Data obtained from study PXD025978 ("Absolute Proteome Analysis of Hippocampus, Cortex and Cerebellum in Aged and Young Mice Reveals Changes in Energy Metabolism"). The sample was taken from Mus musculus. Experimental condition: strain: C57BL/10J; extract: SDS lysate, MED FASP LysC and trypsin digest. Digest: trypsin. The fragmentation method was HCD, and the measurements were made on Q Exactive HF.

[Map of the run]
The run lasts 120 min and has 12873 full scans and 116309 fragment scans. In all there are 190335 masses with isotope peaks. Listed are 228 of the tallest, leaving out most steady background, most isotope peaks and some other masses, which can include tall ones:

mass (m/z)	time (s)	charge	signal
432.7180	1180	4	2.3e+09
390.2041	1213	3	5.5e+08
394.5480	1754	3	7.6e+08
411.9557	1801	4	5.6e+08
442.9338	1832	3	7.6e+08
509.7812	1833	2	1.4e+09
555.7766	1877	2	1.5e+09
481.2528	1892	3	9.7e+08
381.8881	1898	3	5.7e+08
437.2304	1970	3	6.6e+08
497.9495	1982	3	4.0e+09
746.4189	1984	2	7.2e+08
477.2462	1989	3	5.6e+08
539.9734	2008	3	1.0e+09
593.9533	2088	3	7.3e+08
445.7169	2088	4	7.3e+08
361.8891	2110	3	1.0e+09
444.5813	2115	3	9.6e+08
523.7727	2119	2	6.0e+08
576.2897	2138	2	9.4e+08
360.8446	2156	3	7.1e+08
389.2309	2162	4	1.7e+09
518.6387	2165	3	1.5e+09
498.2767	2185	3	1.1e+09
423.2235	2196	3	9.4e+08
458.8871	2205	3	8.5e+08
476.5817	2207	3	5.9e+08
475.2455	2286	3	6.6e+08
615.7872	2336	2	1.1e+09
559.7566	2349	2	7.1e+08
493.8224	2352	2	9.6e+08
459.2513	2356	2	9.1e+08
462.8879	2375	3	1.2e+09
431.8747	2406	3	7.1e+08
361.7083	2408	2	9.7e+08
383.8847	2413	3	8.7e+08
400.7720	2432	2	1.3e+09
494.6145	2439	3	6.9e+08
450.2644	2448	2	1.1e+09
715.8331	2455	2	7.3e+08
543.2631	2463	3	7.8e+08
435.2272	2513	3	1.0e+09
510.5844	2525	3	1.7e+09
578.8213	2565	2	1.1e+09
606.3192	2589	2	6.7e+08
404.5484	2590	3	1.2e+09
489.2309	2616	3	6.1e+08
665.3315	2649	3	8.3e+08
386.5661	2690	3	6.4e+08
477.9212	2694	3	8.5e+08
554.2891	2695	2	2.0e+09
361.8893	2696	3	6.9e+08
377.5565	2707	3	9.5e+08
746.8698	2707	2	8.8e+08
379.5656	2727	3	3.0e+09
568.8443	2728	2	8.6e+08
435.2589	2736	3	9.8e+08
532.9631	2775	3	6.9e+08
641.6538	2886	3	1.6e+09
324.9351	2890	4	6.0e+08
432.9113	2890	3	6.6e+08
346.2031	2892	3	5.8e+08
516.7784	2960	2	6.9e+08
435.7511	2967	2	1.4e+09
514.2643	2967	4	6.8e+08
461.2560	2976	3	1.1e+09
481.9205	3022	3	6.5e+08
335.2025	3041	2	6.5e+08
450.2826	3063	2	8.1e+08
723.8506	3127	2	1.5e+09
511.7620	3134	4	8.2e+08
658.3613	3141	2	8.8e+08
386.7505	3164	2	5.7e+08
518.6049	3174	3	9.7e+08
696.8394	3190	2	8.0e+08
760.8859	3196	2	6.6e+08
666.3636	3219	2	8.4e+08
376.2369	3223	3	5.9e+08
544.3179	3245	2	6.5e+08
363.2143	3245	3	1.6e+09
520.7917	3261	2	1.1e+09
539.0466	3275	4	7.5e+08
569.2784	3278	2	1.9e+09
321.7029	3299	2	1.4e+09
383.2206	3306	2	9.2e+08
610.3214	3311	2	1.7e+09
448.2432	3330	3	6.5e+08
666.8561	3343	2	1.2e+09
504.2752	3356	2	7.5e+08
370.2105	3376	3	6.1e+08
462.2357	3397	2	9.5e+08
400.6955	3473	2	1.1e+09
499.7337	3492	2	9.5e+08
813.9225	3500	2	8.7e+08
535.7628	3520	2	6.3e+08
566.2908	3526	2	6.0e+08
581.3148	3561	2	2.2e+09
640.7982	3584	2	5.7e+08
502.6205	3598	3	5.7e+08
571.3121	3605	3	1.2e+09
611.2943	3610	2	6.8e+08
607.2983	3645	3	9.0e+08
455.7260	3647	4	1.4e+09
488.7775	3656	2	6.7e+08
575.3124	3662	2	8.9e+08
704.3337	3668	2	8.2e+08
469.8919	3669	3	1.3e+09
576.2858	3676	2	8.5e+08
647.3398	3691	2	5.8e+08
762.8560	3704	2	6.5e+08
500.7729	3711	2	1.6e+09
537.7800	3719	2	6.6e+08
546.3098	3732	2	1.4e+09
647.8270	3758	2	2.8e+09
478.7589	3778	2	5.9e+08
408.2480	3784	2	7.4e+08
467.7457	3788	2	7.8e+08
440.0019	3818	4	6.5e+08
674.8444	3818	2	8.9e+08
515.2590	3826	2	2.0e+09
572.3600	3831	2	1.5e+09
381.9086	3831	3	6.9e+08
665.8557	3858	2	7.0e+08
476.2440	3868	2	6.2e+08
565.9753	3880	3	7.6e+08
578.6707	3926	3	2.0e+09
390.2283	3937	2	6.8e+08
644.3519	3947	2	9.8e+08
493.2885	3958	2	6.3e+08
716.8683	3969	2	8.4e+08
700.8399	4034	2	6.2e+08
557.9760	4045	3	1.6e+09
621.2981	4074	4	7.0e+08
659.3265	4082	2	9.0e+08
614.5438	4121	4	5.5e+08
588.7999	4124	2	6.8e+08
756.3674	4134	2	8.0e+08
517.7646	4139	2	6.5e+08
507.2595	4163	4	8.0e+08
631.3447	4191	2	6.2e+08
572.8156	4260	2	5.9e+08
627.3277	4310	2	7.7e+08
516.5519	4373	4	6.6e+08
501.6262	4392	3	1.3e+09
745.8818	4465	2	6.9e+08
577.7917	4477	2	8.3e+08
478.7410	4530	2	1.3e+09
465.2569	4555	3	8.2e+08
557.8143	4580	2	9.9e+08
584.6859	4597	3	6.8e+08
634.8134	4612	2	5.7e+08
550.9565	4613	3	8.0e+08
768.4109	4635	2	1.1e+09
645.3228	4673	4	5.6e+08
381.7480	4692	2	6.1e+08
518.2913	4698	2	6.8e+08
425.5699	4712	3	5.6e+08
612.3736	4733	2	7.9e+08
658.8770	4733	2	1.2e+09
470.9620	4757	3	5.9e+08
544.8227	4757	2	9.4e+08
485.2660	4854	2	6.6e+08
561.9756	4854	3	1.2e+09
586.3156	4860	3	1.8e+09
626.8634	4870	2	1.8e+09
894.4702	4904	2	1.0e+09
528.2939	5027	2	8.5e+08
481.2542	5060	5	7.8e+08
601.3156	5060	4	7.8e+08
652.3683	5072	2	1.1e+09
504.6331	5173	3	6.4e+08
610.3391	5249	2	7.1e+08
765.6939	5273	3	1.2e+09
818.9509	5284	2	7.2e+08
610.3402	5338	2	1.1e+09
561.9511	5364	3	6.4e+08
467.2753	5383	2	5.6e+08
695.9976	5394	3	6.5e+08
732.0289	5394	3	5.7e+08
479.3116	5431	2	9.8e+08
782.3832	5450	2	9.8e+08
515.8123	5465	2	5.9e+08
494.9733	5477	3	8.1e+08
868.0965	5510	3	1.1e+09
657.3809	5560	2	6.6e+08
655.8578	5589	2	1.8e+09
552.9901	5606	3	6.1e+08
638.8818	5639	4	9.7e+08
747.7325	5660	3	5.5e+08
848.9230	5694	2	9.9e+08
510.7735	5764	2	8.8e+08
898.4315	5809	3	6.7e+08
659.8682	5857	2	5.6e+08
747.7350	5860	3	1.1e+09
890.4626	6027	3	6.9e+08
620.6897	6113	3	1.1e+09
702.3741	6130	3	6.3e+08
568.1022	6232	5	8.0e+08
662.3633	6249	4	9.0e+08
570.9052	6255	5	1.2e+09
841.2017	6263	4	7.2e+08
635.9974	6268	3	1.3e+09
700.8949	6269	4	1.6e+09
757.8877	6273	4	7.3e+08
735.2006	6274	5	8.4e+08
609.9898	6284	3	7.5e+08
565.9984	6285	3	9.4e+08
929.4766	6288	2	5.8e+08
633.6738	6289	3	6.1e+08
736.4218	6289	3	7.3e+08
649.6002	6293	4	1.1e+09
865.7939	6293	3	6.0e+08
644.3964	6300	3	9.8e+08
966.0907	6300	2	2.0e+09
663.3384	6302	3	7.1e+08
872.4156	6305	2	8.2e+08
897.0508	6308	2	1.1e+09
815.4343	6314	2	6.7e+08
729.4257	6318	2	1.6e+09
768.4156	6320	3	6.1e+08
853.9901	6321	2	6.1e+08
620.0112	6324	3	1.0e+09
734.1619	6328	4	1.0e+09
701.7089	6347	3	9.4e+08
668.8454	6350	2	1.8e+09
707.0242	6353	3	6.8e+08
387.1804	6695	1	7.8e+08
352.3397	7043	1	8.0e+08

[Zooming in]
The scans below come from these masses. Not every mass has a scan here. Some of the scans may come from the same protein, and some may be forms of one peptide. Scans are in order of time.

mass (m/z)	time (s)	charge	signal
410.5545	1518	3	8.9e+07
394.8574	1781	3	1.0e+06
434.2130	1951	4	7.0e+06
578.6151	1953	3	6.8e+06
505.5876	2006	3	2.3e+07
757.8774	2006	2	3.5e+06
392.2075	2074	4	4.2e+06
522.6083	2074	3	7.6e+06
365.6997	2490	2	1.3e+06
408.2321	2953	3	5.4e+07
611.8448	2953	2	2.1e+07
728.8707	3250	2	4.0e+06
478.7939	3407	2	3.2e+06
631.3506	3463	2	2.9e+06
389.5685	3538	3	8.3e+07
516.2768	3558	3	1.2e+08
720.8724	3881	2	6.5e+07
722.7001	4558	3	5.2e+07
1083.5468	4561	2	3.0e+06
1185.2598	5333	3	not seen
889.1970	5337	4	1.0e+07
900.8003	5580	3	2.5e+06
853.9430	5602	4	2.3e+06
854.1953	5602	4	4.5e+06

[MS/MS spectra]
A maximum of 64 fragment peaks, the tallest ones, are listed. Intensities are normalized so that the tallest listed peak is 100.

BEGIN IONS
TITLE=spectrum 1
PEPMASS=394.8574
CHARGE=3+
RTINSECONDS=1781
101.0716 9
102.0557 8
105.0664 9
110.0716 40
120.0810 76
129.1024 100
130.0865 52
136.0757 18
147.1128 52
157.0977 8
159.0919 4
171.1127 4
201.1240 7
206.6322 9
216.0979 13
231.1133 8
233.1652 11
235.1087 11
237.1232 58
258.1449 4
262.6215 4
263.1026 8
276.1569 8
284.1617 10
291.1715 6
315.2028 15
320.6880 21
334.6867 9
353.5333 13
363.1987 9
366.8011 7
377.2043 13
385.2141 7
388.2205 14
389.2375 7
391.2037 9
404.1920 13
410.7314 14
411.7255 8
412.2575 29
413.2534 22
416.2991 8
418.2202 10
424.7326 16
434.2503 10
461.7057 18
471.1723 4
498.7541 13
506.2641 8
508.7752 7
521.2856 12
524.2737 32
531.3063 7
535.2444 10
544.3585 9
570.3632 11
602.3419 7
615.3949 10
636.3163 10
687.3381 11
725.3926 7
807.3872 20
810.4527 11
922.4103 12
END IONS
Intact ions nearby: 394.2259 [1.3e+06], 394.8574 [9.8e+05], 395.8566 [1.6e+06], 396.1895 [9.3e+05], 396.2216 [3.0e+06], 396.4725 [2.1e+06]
Fragment annotation: y1 +K (147.11) | y3 +MR (434.25) | y4 +S (521.29) | y5 +D (636.32) | y7 +GN (807.39) | y7^2+ (404.19) | y8 +D (922.41) | y8^2+ (461.71) | y9^2+ +F (535.24) | y1-H2O (129.10) | y1-NH3 (130.09) | a2 (233.17) | imm(F) (120.08)
Candidate: IFDGNDSMRK, high
Source protein: Diacylglycerol kinase theta (Dgkq, Q6P5E8)

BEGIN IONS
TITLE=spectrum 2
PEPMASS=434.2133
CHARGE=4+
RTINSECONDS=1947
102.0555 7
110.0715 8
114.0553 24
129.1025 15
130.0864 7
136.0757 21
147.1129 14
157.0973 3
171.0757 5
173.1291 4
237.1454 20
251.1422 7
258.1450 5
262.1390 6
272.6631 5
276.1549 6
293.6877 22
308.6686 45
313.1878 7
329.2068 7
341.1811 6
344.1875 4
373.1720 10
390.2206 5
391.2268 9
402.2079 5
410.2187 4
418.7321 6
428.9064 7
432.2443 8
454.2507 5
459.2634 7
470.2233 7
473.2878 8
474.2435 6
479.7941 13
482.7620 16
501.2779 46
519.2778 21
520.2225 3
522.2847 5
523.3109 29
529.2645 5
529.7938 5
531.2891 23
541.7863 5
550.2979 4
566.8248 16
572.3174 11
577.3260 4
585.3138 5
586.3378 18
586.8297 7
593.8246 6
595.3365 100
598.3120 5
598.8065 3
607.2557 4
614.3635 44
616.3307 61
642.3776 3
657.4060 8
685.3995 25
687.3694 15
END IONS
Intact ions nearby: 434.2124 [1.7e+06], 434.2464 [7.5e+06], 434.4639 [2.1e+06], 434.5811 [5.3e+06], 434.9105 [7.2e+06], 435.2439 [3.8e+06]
Fragment annotation: y1 +K (147.11) | y2 +D (262.14) | y4 +EE (520.22) | y5 +S (607.26) | b5 (642.38) | b6^2+ +H (390.22) | b7^2+ +G (418.73) | b8^2+ +A (454.25) | b9^2+ +G (482.76) | y1-H2O (129.10) | y1-NH3 (130.09) | y3-H2O (373.17) | b7-NH3^2+ (410.22) | b9-NH3^2+ (474.24) | b11-H2O^2+ (598.81) | imm(E) (102.06) | imm(H) (110.07) | imm(Y) (136.08)
Candidate: QMRIIHGAGYSEEDK, fairly high
Source protein: Guanine nucleotide-binding protein subunit alpha-11 (Gna11, P21278)

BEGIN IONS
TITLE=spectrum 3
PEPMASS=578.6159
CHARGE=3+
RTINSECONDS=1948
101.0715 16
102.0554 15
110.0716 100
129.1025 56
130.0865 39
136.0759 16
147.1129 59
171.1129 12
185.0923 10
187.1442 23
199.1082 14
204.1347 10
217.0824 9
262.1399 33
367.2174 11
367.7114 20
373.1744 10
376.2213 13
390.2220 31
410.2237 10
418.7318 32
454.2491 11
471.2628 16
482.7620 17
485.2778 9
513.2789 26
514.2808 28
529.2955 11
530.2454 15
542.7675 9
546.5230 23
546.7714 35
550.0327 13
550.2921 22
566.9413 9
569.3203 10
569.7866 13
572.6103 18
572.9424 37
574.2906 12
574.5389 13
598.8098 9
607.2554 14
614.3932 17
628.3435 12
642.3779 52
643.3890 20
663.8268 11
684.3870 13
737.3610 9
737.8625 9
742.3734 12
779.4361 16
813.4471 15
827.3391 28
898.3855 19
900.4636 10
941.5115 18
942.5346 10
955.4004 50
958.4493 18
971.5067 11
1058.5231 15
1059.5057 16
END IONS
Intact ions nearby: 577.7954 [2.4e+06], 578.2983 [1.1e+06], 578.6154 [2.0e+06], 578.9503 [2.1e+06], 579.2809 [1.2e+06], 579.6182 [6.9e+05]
Same neutral mass as scan 2, in a different charge state and at about the same time. The peaks in common include scan 2's b5, b6^2+, b7^2+, b8^2+, b9^2+, y1, y2 and y5.
Fragment annotation: y1 +K (147.11) | y2 +D (262.14) | y5 +SEE (607.26) | y7 +GY (827.34) | y8 +A (898.39) | y9 +G (955.40) | y13^2+ (737.86) | b4 (529.30) | b5 +I (642.38) | b6 +H (779.44) | b6^2+ (390.22) | b7^2+ +G (418.73) | b8^2+ +A (454.25) | b9^2+ +G (482.76) | y1-H2O (129.10) | y1-NH3 (130.09) | y3-H2O (373.17) | b7-NH3^2+ (410.22) | b11-H2O^2+ (598.81) | b12-NH3^2+ (663.83) | a1 (101.07) | p-H2O^3+ (572.61) | p-NH3^3+ (572.94) | SE internal (217.08) | imm(E) (102.06) | imm(H) (110.07) | imm(Y) (136.08)
Candidate: QMRIIHGAGYSEEDK, high
Source protein: Guanine nucleotide-binding protein subunit alpha-11 (Gna11, P21278)

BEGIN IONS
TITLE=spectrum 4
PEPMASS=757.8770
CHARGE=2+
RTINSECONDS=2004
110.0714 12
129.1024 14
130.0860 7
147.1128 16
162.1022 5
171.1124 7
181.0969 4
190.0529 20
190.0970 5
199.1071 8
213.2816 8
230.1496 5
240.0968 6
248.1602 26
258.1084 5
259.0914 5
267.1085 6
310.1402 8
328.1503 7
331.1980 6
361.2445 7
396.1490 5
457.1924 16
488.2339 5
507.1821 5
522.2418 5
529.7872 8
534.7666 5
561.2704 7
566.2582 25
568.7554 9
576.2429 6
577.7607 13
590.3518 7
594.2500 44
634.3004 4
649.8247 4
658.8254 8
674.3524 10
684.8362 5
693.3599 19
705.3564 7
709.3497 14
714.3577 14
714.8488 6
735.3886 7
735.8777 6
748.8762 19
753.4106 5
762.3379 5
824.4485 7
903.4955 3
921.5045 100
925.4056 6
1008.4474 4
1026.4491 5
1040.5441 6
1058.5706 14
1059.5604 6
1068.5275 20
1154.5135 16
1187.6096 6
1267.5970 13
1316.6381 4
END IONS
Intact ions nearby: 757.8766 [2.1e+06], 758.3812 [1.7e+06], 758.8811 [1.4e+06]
Fragment annotation: y1 +K (147.11) | y2 +T (248.16) | y3 +I (361.24) | y5 +TQ (590.35) | y6 +Y (753.41) | y7 +A (824.45) | y8 +P (921.50) | y9 +H (1058.57) | y9^2+ (529.79) | y10 +E (1187.61) | y11 +E (1316.64) | y11^2+ (658.83) | y12^2+ +T (709.35) | b2 +PT (199.11) | b3 +E (328.15) | b4 +E (457.19) | b5 +H (594.25) | b7 +PA (762.34) | b8 +Y (925.41) | b9 +T (1026.45) | b10 +Q (1154.51) | b10^2+ (577.76) | b11 +I (1267.60) | b11^2+ (634.30) | b12^2+ +T (684.84) | y1-H2O (129.10) | y1-NH3 (130.09) | y2-H2O (230.15) | y8-H2O (903.50) | y9-H2O (1040.54) | y11-H2O^2+ (649.82) | b2-H2O (181.10) | b3-H2O (310.14) | b5-H2O (576.24) | b9-H2O (1008.45) | b10-H2O^2+ (568.76) | a2 (171.11) | a5 (566.26) | p-H2O^2+ (748.88) | EE internal (259.09) | EH internal (267.11) | EEH internal (396.15) | PAYTQ internal (561.27) | PAYTQI internal (674.35) | imm(H) (110.07)
Candidate: PTEEHPAYTQITK, high
Source protein: Secretory carrier-associated membrane protein 1 (Scamp1, Q8K021)

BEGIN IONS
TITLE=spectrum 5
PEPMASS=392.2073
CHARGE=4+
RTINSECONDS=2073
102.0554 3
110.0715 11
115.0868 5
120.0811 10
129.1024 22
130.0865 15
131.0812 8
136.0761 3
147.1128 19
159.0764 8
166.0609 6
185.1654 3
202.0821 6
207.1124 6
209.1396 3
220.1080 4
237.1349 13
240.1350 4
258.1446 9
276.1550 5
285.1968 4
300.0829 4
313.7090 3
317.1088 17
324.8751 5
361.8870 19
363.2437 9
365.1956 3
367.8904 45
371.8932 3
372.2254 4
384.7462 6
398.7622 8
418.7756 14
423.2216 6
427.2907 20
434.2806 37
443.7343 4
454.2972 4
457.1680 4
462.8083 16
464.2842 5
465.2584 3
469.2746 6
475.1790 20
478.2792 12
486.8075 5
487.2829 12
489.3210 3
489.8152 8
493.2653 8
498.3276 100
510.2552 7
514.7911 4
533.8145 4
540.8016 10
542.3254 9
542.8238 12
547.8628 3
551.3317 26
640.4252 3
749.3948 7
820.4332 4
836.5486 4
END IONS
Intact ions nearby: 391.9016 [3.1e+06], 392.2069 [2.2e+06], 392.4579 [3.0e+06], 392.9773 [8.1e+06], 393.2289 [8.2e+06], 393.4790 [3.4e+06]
Fragment annotation: y1 +K (147.11) | y2 +E (276.16) | y3 +F (423.22) | y4 +S (510.26) | b2 +VH (237.13) | b9^2+ (493.27) | y1-H2O (129.10) | y1-NH3 (130.09) | y2-H2O (258.14) | a2 (209.14) | imm(E) (102.06) | imm(H) (110.07) | imm(F) (120.08) | imm(Y) (136.08)
Candidate: VHGLYRTTGASFEK, fairly high
Source protein: Secretory carrier-associated membrane protein 1 (Scamp1, Q8K021)

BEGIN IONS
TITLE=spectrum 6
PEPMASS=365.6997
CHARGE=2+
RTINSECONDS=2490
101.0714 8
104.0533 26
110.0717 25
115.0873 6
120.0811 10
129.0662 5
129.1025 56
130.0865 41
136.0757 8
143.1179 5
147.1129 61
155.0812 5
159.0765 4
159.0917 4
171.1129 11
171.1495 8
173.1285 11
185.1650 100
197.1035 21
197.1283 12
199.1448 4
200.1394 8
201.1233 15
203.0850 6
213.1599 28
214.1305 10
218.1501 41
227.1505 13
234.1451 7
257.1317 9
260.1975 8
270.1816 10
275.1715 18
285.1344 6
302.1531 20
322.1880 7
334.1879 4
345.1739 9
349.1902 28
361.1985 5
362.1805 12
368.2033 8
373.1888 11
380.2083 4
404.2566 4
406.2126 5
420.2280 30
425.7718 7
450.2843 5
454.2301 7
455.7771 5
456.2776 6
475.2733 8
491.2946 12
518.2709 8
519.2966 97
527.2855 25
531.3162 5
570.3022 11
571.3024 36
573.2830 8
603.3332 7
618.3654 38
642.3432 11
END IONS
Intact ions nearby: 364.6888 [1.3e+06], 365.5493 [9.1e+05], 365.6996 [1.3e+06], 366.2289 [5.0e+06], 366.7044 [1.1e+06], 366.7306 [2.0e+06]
Fragment annotation: -
Candidate: none found

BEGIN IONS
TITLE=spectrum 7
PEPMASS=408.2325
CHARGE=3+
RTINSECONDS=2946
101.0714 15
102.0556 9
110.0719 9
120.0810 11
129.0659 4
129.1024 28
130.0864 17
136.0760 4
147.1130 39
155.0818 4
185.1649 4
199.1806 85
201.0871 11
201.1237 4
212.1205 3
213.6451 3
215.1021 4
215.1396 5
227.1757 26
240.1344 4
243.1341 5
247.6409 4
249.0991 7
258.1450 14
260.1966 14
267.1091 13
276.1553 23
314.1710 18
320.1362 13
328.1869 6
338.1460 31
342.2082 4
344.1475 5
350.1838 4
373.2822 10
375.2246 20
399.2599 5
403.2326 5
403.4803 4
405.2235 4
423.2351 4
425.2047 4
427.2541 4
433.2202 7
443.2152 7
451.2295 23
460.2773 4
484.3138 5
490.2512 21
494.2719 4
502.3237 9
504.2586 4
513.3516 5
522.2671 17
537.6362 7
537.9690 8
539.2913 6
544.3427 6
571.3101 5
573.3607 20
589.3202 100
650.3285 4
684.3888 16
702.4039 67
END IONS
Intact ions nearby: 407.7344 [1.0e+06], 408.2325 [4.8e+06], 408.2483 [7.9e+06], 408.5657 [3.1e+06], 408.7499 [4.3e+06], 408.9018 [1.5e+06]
Fragment annotation: y1 +K (147.11) | y2 +L (260.20) | y3 +L (373.28) | y4 +E (502.32) | y5 +A (573.36) | b2 +EH (267.11) | b3 +A (338.15) | b4 +L (451.23) | b5 +A (522.27) | b6 +Q (650.33) | y1-H2O (129.10) | y1-NH3 (130.09) | y4-H2O (484.31) | y6-NH3 (684.39) | y6-H2O^2+ (342.21) | b2-H2O (249.10) | b3-H2O (320.14) | b4-H2O (433.22) | b5-H2O (504.26) | a1 (102.06) | a4 (423.24) | a5 (494.27) | AEL internal (314.17) | AELL internal (427.25) | imm(Q) (101.07) | imm(H) (110.07)
Candidate: EHALAQAELLK, high
Source protein: Secretory carrier-associated membrane protein 1 (Scamp1, Q8K021)

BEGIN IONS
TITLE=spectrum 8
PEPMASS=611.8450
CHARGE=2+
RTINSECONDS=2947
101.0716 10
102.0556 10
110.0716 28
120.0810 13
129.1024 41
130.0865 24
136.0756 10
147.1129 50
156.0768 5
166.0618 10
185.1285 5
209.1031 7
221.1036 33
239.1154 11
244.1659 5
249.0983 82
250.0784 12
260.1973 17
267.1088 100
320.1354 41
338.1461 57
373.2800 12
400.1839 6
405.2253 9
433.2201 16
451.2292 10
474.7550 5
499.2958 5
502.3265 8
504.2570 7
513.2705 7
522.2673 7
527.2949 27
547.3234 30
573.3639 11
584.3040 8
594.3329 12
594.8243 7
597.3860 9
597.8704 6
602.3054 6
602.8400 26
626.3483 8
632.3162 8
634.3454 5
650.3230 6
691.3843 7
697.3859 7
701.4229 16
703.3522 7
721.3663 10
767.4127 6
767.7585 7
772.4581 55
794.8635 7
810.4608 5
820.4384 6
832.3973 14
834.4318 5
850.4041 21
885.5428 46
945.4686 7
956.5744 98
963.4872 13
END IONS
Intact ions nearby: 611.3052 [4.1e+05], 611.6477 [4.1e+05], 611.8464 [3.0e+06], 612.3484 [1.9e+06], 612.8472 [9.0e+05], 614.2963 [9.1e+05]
The same neutral mass as scan 7, at another charge and at about the same time. Shared peaks include scan 7's b4, b5, b6, y1, y2, y3, y4 and y5.
Fragment annotation: y1 +K (147.11) | y2 +L (260.20) | y3 +L (373.28) | y4 +E (502.33) | y5 +A (573.36) | y6 +Q (701.42) | y7 +A (772.46) | y8 +L (885.54) | y9 +A (956.57) | y10^2+ +H (547.32) | b2 +EH (267.11) | b3 +A (338.15) | b4 +L (451.23) | b5 +A (522.27) | b6 +Q (650.32) | b7 +A (721.37) | b8 +E (850.40) | b9 +L (963.49) | y1-H2O (129.10) | y1-NH3 (130.09) | b2-H2O (249.10) | b3-H2O (320.14) | b4-H2O (433.22) | b5-H2O (504.26) | b6-H2O (632.32) | b7-H2O (703.35) | b8-H2O (832.40) | b9-H2O (945.47) | a1 (102.06) | a2 (239.12) | p-H2O^2+ (602.84) | AL internal (185.13) | HA internal (209.10) | AQAE internal (400.18) | imm(Q) (101.07) | imm(H) (110.07)
Candidate: EHALAQAELLK, high
Source protein: Secretory carrier-associated membrane protein 1 (Scamp1, Q8K021)

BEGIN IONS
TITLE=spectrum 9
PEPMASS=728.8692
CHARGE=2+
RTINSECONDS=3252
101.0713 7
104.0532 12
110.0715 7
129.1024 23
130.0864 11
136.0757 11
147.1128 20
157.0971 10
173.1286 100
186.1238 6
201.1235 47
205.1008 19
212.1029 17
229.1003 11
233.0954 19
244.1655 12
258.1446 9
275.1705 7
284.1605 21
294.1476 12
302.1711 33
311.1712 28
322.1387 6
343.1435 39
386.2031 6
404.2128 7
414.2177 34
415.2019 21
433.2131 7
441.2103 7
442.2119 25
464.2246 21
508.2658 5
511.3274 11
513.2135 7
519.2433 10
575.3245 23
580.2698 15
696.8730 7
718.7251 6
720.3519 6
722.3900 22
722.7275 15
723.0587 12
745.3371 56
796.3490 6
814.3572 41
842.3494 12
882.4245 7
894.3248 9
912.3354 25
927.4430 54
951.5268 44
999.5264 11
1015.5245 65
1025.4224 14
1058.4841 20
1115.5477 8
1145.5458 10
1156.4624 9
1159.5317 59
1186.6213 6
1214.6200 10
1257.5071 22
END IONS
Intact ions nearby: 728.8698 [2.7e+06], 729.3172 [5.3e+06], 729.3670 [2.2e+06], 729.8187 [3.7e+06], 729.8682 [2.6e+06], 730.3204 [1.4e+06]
Fragment annotation: y1 +K (147.11) | y2 +M(ox) (294.15) | y5 +PAI (575.32) | y9 (1015.52) | y9^2+ (508.27) | b2 +MP (229.10) | b3 +N (343.14) | b4 +V (442.21) | y1-H2O (129.10) | y1-NH3 (130.09) | y5-CH4SO (511.33) | y9-CH4SO (951.53) | a4 (414.22) | p-CH4SO^2+ (696.87) | p-NH3^2+ (720.35) | imm(Q) (101.07) | imm(M) (104.05)
Candidate: MPNVPNTQPAIM(ox)K, high
Source protein: Secretory carrier-associated membrane protein 1 (Scamp1, Q8K021)

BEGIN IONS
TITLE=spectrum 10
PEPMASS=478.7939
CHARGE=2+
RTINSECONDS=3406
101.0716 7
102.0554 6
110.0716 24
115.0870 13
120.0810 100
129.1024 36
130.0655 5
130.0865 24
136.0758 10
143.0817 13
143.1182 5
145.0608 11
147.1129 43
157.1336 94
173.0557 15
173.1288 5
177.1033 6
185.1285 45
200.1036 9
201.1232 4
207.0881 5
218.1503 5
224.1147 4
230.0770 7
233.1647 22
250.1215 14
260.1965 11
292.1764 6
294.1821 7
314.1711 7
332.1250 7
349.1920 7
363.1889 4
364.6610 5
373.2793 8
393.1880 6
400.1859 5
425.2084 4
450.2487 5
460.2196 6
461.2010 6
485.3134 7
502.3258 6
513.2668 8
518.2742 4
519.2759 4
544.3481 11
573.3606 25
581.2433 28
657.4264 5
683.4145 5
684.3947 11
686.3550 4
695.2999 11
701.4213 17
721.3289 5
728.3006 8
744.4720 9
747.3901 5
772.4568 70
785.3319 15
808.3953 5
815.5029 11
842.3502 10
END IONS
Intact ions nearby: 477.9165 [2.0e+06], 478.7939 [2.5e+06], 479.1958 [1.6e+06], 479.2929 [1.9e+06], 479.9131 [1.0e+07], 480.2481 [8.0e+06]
Compared with scan 8, the neutral mass is about 266.10 Da lighter. Shared peaks include that scan's y1, y2, y3, y4, y5, y6 and y7. Shifted by that mass: scan 8's b4 to 185.13 (b2 here).
Fragment annotation: y1 +K (147.11) | y2 +L (260.20) | y3 +L (373.28) | y4 +E (502.33) | y5 +A (573.36) | y6 +Q (701.42) | y7 +A (772.46) | b2 +AL (185.13) | y1-H2O (129.10) | y1-NH3 (130.09) | y6-H2O (683.41) | y6-NH3 (684.39) | a2 (157.13) | AEL internal (314.17) | AQAE internal (400.19) | imm(Q) (101.07) | imm(E) (102.06)
Candidate: ALAQAELLK, high
Source protein: Secretory carrier-associated membrane protein 1 (Scamp1, Q8K021)

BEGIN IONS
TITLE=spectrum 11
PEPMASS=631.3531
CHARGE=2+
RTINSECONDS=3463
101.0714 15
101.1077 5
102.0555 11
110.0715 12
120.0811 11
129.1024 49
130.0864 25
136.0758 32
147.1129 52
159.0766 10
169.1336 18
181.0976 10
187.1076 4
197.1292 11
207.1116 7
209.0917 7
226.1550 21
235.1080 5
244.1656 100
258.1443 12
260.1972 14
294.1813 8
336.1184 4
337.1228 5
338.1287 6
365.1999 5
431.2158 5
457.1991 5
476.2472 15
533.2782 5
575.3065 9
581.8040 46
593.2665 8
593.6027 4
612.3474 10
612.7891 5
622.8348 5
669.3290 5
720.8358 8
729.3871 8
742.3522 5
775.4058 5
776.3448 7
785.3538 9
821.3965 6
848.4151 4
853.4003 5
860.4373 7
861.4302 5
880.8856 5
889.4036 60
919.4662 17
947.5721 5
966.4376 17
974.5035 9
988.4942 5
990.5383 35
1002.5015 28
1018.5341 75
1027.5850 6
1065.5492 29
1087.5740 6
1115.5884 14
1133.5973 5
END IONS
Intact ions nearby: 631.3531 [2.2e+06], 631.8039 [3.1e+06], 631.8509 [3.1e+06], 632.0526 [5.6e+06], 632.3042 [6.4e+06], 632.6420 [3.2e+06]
Fragment annotation: y1 +K (147.11) | y2 +L (260.20) | y8 (947.57) | b5 (457.20) | b7 +RE (742.35) | b8 +F (889.40) | b9 +I (1002.50) | b10 +L (1115.59) | y1-H2O (129.10) | y1-NH3 (130.09) | a2 (159.08) | a9 (974.50) | p-NH3^2+ (622.83) | imm(Q) (101.07) | imm(K) (101.11) | imm(E) (102.06) | imm(F) (120.08)
Candidate: DAQAAREFILK, high
Source protein: Guanine nucleotide-binding protein subunit alpha-11 (Gna11, P21278) (or a close relative)

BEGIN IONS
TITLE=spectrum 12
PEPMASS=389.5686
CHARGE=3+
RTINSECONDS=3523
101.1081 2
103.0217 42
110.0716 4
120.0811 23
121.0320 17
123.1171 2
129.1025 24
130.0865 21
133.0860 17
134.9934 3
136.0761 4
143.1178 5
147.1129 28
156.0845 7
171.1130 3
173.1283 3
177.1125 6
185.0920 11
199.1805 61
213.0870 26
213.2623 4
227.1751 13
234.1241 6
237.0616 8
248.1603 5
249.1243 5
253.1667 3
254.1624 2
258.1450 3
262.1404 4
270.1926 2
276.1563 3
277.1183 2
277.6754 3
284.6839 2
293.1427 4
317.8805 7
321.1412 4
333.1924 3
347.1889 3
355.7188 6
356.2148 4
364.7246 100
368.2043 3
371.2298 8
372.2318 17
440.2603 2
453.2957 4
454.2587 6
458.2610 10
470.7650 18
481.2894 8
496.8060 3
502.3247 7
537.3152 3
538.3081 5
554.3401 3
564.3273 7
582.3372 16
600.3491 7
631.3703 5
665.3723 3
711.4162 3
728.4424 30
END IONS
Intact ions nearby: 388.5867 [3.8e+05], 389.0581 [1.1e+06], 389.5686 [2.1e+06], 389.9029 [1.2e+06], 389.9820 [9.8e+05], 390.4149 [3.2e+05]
Fragment annotation: y1 +K (147.11) | y2 +T (248.16) | y6 (728.44) | y6^2+ (364.72) | y8^2+ +PD (470.77) | b2 +LI (227.18) | y1-H2O (129.10) | y1-NH3 (130.09) | y4-NH3 (458.26) | y6-NH3 (711.42) | y6-H2O^2+ (355.72) | y6-NH3^2+ (356.21) | a2 (199.18) | PD-CO internal (185.09) | PD internal (213.09) | PR internal (254.16) | PRN internal (368.20) | PRNL internal (481.29) | PRNLT internal (582.34) | imm(K) (101.11)
Candidate: LIPDPRNLTK, very low; else SLPRT(-h2o)QEILK, very low; else S(-h2o)LPRTQEILK, very low
Source protein: Protein kinase C gamma type (Prkcg, P63318), if the peptide is right

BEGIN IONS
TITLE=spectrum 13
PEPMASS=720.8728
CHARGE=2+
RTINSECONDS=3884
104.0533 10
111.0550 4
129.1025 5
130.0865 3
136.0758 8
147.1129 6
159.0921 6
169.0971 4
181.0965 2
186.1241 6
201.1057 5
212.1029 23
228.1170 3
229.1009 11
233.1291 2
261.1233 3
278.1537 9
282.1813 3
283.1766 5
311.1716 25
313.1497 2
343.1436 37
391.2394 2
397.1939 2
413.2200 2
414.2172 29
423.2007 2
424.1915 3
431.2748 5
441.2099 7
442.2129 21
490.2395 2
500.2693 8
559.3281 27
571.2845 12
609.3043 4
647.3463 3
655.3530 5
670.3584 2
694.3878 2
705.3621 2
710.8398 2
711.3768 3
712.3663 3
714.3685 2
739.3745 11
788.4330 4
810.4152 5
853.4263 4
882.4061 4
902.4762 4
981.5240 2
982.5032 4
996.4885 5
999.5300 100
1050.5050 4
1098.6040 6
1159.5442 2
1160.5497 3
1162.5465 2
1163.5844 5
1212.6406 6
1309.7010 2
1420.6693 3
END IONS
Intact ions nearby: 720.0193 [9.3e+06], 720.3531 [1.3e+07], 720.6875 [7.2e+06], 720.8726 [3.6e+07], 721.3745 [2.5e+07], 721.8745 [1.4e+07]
Compared with scan 9, this peptide measures about 15.99 Da lighter. Shared peaks include that scan's b2, b3, b4 and y1. Shifted by that mass, divided by the ion's charge: that scan's y2 to 278.15, y5 to 559.33, y9 to 999.53, y9^2+ to 500.27.
Fragment annotation: y1 +K (147.11) | y2 +M (278.15) | y3 +I (391.24) | y5 +PA (559.33) | y7 +TQ (788.43) | y8 +N (902.48) | y9 +P (999.53) | y9^2+ (500.27) | y10 +V (1098.60) | y11 +N (1212.64) | y12 +P (1309.70) | y12^2+ (655.35) | b2 +MP (229.10) | b3 +N (343.14) | b4 +V (442.21) | b10 (1050.51) | b11 +I (1163.58) | y1-H2O (129.10) | y1-NH3 (130.09) | y6-NH3 (670.36) | y9-H2O (981.52) | y9-NH3 (982.50) | a2 (201.11) | a4 (414.22) | PA internal (169.10) | PN internal (212.10) | PAI internal (282.18) | PNV internal (311.17) | PNT internal (313.15) | PAIM internal (413.22) | PNTQ internal (441.21) | PNTQPA internal (609.30) | imm(M) (104.05)
Candidate: MPNVPNTQPAIMK, high
Source protein: Secretory carrier-associated membrane protein 1 (Scamp1, Q8K021)

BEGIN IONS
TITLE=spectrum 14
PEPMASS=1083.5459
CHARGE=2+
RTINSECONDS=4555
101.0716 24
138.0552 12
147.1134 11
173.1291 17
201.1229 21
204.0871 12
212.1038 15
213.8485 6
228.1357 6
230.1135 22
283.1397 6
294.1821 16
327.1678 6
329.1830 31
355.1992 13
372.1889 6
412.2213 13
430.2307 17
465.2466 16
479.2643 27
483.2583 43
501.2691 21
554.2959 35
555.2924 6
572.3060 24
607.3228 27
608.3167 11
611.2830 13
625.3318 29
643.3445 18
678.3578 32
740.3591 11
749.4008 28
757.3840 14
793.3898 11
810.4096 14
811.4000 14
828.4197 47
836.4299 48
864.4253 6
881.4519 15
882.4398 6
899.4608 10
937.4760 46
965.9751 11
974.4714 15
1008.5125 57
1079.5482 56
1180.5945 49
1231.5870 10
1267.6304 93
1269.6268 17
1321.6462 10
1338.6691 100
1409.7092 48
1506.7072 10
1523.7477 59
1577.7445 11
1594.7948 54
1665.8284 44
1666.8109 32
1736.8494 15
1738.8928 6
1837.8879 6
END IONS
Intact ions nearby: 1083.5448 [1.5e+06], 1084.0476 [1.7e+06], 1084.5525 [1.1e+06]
Fragment annotation: y1 +K (147.11) | y2 +F (294.18) | y4 +NA (479.26) | y5 +Q (607.32) | y6 +A (678.36) | y7 +A (749.40) | y8 +S (836.43) | y9 +T (937.48) | y10 +A (1008.51) | y11 +A (1079.55) | y12 +T (1180.59) | y13 +S (1267.63) | y14 +A (1338.67) | y15 +A (1409.71) | y16 +N (1523.75) | y17 +A (1594.79) | y18 +A (1665.83) | y19 +A (1736.85) | y20 +T (1837.89) | b2 +TV (201.12) | b3 +Q (329.18) | b4 +T (430.23) | b5 +A (501.27) | b6 +A (572.31) | b7 +A (643.34) | b8 +N (757.38) | b9 +A (828.42) | b10 +A (899.46) | y14-NH3 (1321.65) | y16-NH3 (1506.71) | y17-NH3 (1577.74) | y21-H2O^2+ (974.47) | b4-H2O (412.22) | b5-H2O (483.26) | b6-H2O (554.30) | b7-H2O (625.33) | b8-NH3 (740.36) | b9-H2O (810.41) | b9-NH3 (811.40) | b10-H2O (881.45) | b10-NH3 (882.44) | a2 (173.13) | QT-H2O internal (212.10) | VQ internal (228.14) | QT internal (230.11) | QTAA internal (372.19) | imm(Q) (101.07)
Candidate: TVQTAAANAASTAATSAAQNAFK, high
Source protein: Secretory carrier-associated membrane protein 1 (Scamp1, Q8K021)

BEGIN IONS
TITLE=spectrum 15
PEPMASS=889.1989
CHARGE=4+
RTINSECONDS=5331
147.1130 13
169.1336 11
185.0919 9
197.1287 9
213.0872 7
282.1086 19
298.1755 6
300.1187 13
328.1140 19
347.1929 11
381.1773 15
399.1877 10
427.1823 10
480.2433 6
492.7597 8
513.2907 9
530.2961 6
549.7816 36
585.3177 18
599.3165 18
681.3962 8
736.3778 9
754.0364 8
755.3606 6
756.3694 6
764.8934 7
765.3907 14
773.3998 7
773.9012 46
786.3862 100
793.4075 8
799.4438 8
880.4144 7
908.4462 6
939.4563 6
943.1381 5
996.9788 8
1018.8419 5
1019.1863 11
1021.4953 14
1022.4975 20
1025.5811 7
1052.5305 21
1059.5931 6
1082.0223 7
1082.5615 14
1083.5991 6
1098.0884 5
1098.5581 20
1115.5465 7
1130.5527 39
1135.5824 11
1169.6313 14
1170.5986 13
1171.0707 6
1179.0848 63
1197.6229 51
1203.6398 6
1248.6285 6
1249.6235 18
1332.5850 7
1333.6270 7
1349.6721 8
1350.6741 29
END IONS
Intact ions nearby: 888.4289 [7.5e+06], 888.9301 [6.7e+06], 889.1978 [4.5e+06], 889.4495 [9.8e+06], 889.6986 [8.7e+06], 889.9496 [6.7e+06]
Fragment annotation: y1 +K (147.11) | y7 (681.40) | y10 +SRT (1025.58) | y10^2+ (513.29) | y14^2+ (736.38) | y15^2+ +N (793.41) | y17^2+ +EY (939.46) | y18^2+ +D (996.98) | y20^2+ +GL (1082.02) | y21^2+ +P (1130.55) | y21^3+ (754.04) | y22^2+ +P (1179.08) | y22^3+ (786.39) | y26^3+ (943.14) | y28^3+ +QV (1018.84) | y29^3+ +T (1052.53) | b2 +DP (213.09) | b3 +S (300.12) | b4 +V (399.19) | b9^2+ (492.76) | b10 +N (1098.56) | b10^2+ (549.78) | b11 +V (1197.62) | b11^2+ (599.32) | b3-H2O (282.11) | b4-H2O (381.18) | a2 (185.09) | a11 (1169.63) | VP-CO internal (169.13) | VP internal (197.13) | PPGLD internal (480.24)
Candidate: DPSVTQVTRNVPPGLDEYNPFSDSRTPPPGSVK, high
Source protein: Secretory carrier-associated membrane protein 1 (Scamp1, Q8K021)
Apparently also in the isolation window: DDPVTNLNNAFEVAEK (2+, m/z 888.43): b3 (328.11) | y3 (347.19) | b4 (427.18) | b7 (755.36) | y9 (1021.50) | y11 (1248.63) | y12 (1349.67)

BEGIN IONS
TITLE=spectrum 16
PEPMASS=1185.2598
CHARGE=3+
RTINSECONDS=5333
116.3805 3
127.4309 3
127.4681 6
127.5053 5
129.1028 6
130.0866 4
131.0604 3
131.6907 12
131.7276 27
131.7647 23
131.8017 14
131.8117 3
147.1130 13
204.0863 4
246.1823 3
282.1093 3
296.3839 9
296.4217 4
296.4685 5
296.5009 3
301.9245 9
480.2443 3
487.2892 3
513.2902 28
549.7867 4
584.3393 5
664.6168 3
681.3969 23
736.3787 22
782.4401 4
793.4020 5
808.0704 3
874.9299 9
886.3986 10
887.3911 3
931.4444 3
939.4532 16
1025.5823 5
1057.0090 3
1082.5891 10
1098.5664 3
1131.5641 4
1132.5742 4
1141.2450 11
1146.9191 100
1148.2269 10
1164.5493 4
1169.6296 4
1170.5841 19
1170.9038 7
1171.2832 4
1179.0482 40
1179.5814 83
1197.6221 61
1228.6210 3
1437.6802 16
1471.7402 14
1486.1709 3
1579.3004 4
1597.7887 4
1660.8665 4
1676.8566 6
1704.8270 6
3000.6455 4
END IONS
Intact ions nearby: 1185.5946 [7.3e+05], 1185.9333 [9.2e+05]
The same neutral mass as scan 15, at another charge and at about the same time. Shared peaks include that scan's b11, y1, y7, y10, y10^2+, y14^2+, y15^2+ and y17^2+.
Fragment annotation: y1 +K (147.11) | y2 +V (246.18) | y5 +PGS (487.29) | y6 +P (584.34) | y7 +P (681.40) | y8 +T (782.44) | y10 +SR (1025.58) | y10^2+ (513.29) | y14 (1471.74) | y14^2+ (736.38) | y15^2+ +N (793.40) | y16^2+ +Y (874.93) | y17^2+ +E (939.45) | y23^2+ (1228.62) | y32^3+ (1146.92) | b10 (1098.57) | b10^2+ (549.79) | b11 +V (1197.62) | b16 (1676.86) | y1-H2O (129.10) | y1-NH3 (130.09) | b3-H2O (282.11) | a11 (1169.63) | p-NH3^3+ (1179.58) | PPGLD internal (480.24)
Candidate: DPSVTQVTRNVPPGLDEYNPFSDSRTPPPGSVK, fairly high
Source protein: Secretory carrier-associated membrane protein 1 (Scamp1, Q8K021)

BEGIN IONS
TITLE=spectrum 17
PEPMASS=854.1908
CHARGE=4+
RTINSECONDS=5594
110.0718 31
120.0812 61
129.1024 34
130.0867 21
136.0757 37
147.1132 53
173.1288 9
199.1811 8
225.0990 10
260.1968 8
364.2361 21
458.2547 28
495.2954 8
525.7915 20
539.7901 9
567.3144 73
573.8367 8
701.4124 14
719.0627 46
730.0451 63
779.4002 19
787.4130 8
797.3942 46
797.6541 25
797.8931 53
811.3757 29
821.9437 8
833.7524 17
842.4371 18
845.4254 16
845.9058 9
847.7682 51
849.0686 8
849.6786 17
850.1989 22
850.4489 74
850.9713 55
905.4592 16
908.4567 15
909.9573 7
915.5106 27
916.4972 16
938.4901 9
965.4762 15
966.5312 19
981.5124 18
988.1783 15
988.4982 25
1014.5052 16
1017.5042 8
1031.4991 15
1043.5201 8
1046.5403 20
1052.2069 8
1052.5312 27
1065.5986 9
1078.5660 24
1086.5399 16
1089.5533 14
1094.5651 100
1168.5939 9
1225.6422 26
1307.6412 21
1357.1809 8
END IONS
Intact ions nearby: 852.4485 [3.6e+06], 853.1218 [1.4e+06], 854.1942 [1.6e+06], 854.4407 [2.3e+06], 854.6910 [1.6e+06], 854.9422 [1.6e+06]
Fragment annotation: y1 +K (147.11) | y2 +L (260.20) | y10^2+ (573.84) | y15^2+ (850.97) | y18^2+ +EFD (1046.54) | y20^2+ +FP (1168.59) | y20^3+ (779.40) | y21^3+ +Y (833.75) | y22^2+ +D (1307.64) | y23^2+ +V (1357.18) | y25^3+ +HL (988.50) | y26^3+ +S (1017.50) | y27^4+ +H (797.65) | b3 +ILH (364.24) | b6 +SHL (701.41) | b8 +VD (915.51) | b8^2+ (458.25) | b9 +Y (1078.57) | b9^2+ (539.79) | b10 +F (1225.64) | b25^3+ (965.48) | b26^3+ +F (1014.51) | y1-H2O (129.10) | y1-NH3 (130.09) | y15-NH3^2+ (842.44) | y19-NH3^2+ (1086.54) | a2 (199.18) | p-H2O^4+ (849.68) | HS internal (225.10) | imm(H) (110.07) | imm(F) (120.08) | imm(Y) (136.08)
Candidate: ILHSHLVDYFPEFDGPQ(deam)RDAQAAREFILK, low; else ILHSHLVDYFPEFDGPQRDAQ(deam)AAREFILK, very low; else ILHSHLVDYFPEFDGPQR(cit)DAQAAREFILK, very low; else ILHSHLVDYFPEFDGPQRDAQAAREFILK with an M+1 precursor, very low
Source protein: Guanine nucleotide-binding protein subunit alpha-11 (Gna11, P21278)

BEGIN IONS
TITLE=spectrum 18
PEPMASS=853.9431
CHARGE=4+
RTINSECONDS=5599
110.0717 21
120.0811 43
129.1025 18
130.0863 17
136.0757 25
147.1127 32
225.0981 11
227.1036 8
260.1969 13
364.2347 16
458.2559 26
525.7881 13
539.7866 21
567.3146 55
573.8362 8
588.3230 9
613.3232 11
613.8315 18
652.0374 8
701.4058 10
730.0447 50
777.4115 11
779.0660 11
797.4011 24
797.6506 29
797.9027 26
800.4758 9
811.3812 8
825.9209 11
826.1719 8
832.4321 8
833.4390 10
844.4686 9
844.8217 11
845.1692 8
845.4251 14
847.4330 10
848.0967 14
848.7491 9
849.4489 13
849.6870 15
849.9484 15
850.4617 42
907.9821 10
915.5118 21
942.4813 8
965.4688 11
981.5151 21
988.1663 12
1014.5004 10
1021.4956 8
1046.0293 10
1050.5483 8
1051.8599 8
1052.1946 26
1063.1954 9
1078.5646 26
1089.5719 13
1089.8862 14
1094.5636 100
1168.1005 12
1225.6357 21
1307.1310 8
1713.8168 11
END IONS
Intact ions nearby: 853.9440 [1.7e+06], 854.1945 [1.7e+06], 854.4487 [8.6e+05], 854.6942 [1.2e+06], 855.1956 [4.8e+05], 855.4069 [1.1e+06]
Fragment annotation: y1 +K (147.11) | y2 +L (260.20) | y10^2+ (573.84) | y15^2+ (850.46) | y15^3+ (567.31) | y16^2+ +D (907.98) | y17^2+ +F (981.52) | y18^2+ +E (1046.03) | y19^2+ +P (1094.56) | y19^3+ (730.04) | y20^2+ +F (1168.10) | y20^3+ (779.07) | y22^2+ +DY (1307.13) | y24^3+ +LV (942.48) | y25^3+ +H (988.17) | y27^4+ +HS (797.40) | b3 +ILH (364.23) | b5 +SH (588.32) | b6 +L (701.41) | b7 +V (800.48) | b8 +D (915.51) | b8^2+ (458.26) | b9 +Y (1078.56) | b9^2+ (539.79) | b10 +F (1225.64) | b10^2+ (613.32) | b14 (1713.82) | b27^3+ (1051.86) | y1-H2O (129.10) | y1-NH3 (130.09) | p-H2O^4+ (849.45) | p-NH3^4+ (849.69) | HS internal (225.10) | PE internal (227.10) | imm(H) (110.07) | imm(F) (120.08) | imm(Y) (136.08) | y27^4+ isotope (797.65) | y27^4+ 2nd isotope (797.90) | b27^3+ isotope (1052.19)
Candidate: ILHSHLVDYFPEFDGPQRDAQAAREFILK, high
Source protein: Guanine nucleotide-binding protein subunit alpha-11 (Gna11, P21278)

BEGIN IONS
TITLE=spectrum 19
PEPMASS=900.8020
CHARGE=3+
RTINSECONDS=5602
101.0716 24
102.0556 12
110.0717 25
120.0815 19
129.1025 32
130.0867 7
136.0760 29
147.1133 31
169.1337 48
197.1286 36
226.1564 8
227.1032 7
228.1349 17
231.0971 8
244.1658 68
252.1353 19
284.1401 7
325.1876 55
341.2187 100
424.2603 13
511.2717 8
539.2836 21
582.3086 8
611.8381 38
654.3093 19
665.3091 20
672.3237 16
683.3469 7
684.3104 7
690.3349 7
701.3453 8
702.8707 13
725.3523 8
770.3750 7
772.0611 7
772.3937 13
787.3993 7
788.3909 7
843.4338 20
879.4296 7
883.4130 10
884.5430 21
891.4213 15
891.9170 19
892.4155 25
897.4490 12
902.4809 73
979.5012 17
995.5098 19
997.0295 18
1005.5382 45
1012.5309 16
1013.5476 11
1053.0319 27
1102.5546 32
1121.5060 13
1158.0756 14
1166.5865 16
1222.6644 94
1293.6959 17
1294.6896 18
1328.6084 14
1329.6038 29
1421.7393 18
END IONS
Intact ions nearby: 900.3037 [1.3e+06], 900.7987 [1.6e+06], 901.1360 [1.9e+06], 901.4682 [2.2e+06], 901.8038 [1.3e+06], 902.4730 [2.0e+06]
Fragment annotation: y1 +K (147.11) | y2 +P (244.17) | y12 (1222.66) | y12^2+ (611.84) | y13 +A (1293.70) | y14 +Q (1421.74) | y17^2+ +PWV (902.48) | y19^2+ +GE (995.51) | y20^2+ +D (1053.03) | y21^2+ +V (1102.55) | y22^2+ +Q (1166.59) | y24^3+ +PV (843.43) | b9 (897.45) | y1-H2O (129.10) | y1-NH3 (130.09) | y2-H2O (226.16) | y14-NH3^2+ (702.87) | y22-NH3^2+ (1158.08) | b3-H2O (252.14) | b9-H2O (879.43) | PVQ internal (325.19) | PVQVD internal (539.28) | imm(Q) (101.07) | imm(E) (102.06) | imm(H) (110.07) | y13 isotope (1294.69)
Candidate: ATPVQVDGEPWVQAPGHMIISATAPK, fairly high
Source protein: Diacylglycerol kinase theta (Dgkq, Q6P5E8)

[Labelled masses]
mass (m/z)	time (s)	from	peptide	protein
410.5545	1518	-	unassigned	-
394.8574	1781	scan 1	IFDGNDSMRK	Dgkq
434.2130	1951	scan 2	QMRIIHGAGYSEEDK	Gna11
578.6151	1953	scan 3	QMRIIHGAGYSEEDK	Gna11
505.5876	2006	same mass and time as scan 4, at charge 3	PTEEHPAYTQITK	Scamp1
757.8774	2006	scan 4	PTEEHPAYTQITK	Scamp1
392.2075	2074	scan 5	VHGLYRTTGASFEK	Scamp1
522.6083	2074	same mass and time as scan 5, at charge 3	VHGLYRTTGASFEK	Scamp1
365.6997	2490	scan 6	unassigned	-
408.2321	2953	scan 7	EHALAQAELLK	Scamp1
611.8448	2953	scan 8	EHALAQAELLK	Scamp1
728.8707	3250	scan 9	MPNVPNTQPAIM(ox)K	Scamp1
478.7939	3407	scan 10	ALAQAELLK	Scamp1
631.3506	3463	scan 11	DAQAAREFILK	Gna11 (or a close relative)
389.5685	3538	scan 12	LIPDPRNLTK (only a guess)	Prkcg, if the peptide is right
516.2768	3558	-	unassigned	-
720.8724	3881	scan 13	MPNVPNTQPAIMK	Scamp1
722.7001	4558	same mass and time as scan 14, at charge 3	TVQTAAANAASTAATSAAQNAFK	Scamp1
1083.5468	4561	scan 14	TVQTAAANAASTAATSAAQNAFK	Scamp1
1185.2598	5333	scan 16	DPSVTQVTRNVPPGLDEYNPFSDSRTPPPGSVK	Scamp1
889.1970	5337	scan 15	DPSVTQVTRNVPPGLDEYNPFSDSRTPPPGSVK	Scamp1
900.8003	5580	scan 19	ATPVQVDGEPWVQAPGHMIISATAPK	Dgkq
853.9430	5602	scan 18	ILHSHLVDYFPEFDGPQRDAQAAREFILK	Gna11
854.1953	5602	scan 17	ILHSHLVDYFPEFDGPQ(deam)RDAQAAREFILK (modification uncertain)	Gna11

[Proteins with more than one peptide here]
- Scans 1 and 19: 2 peptides of Diacylglycerol kinase theta (Dgkq, Q6P5E8). These scans cover residues 298-307 and 876-901 of its 934 residues.
- Scans 2, 3, 11, 17 and 18: 3 peptides of Guanine nucleotide-binding protein subunit alpha-11 (Gna11, P21278). These scans cover residues 58-72 and 283-311 of its 359 residues. 1 of the peptides could also come from a close relative.
- Scans 4, 5, 7, 8, 9, 10, 13, 14, 15 and 16: 7 peptides of Secretory carrier-associated membrane protein 1 (Scamp1, Q8K021). These scans cover residues 20-89, 285-298 and 312-334 of its 338 residues.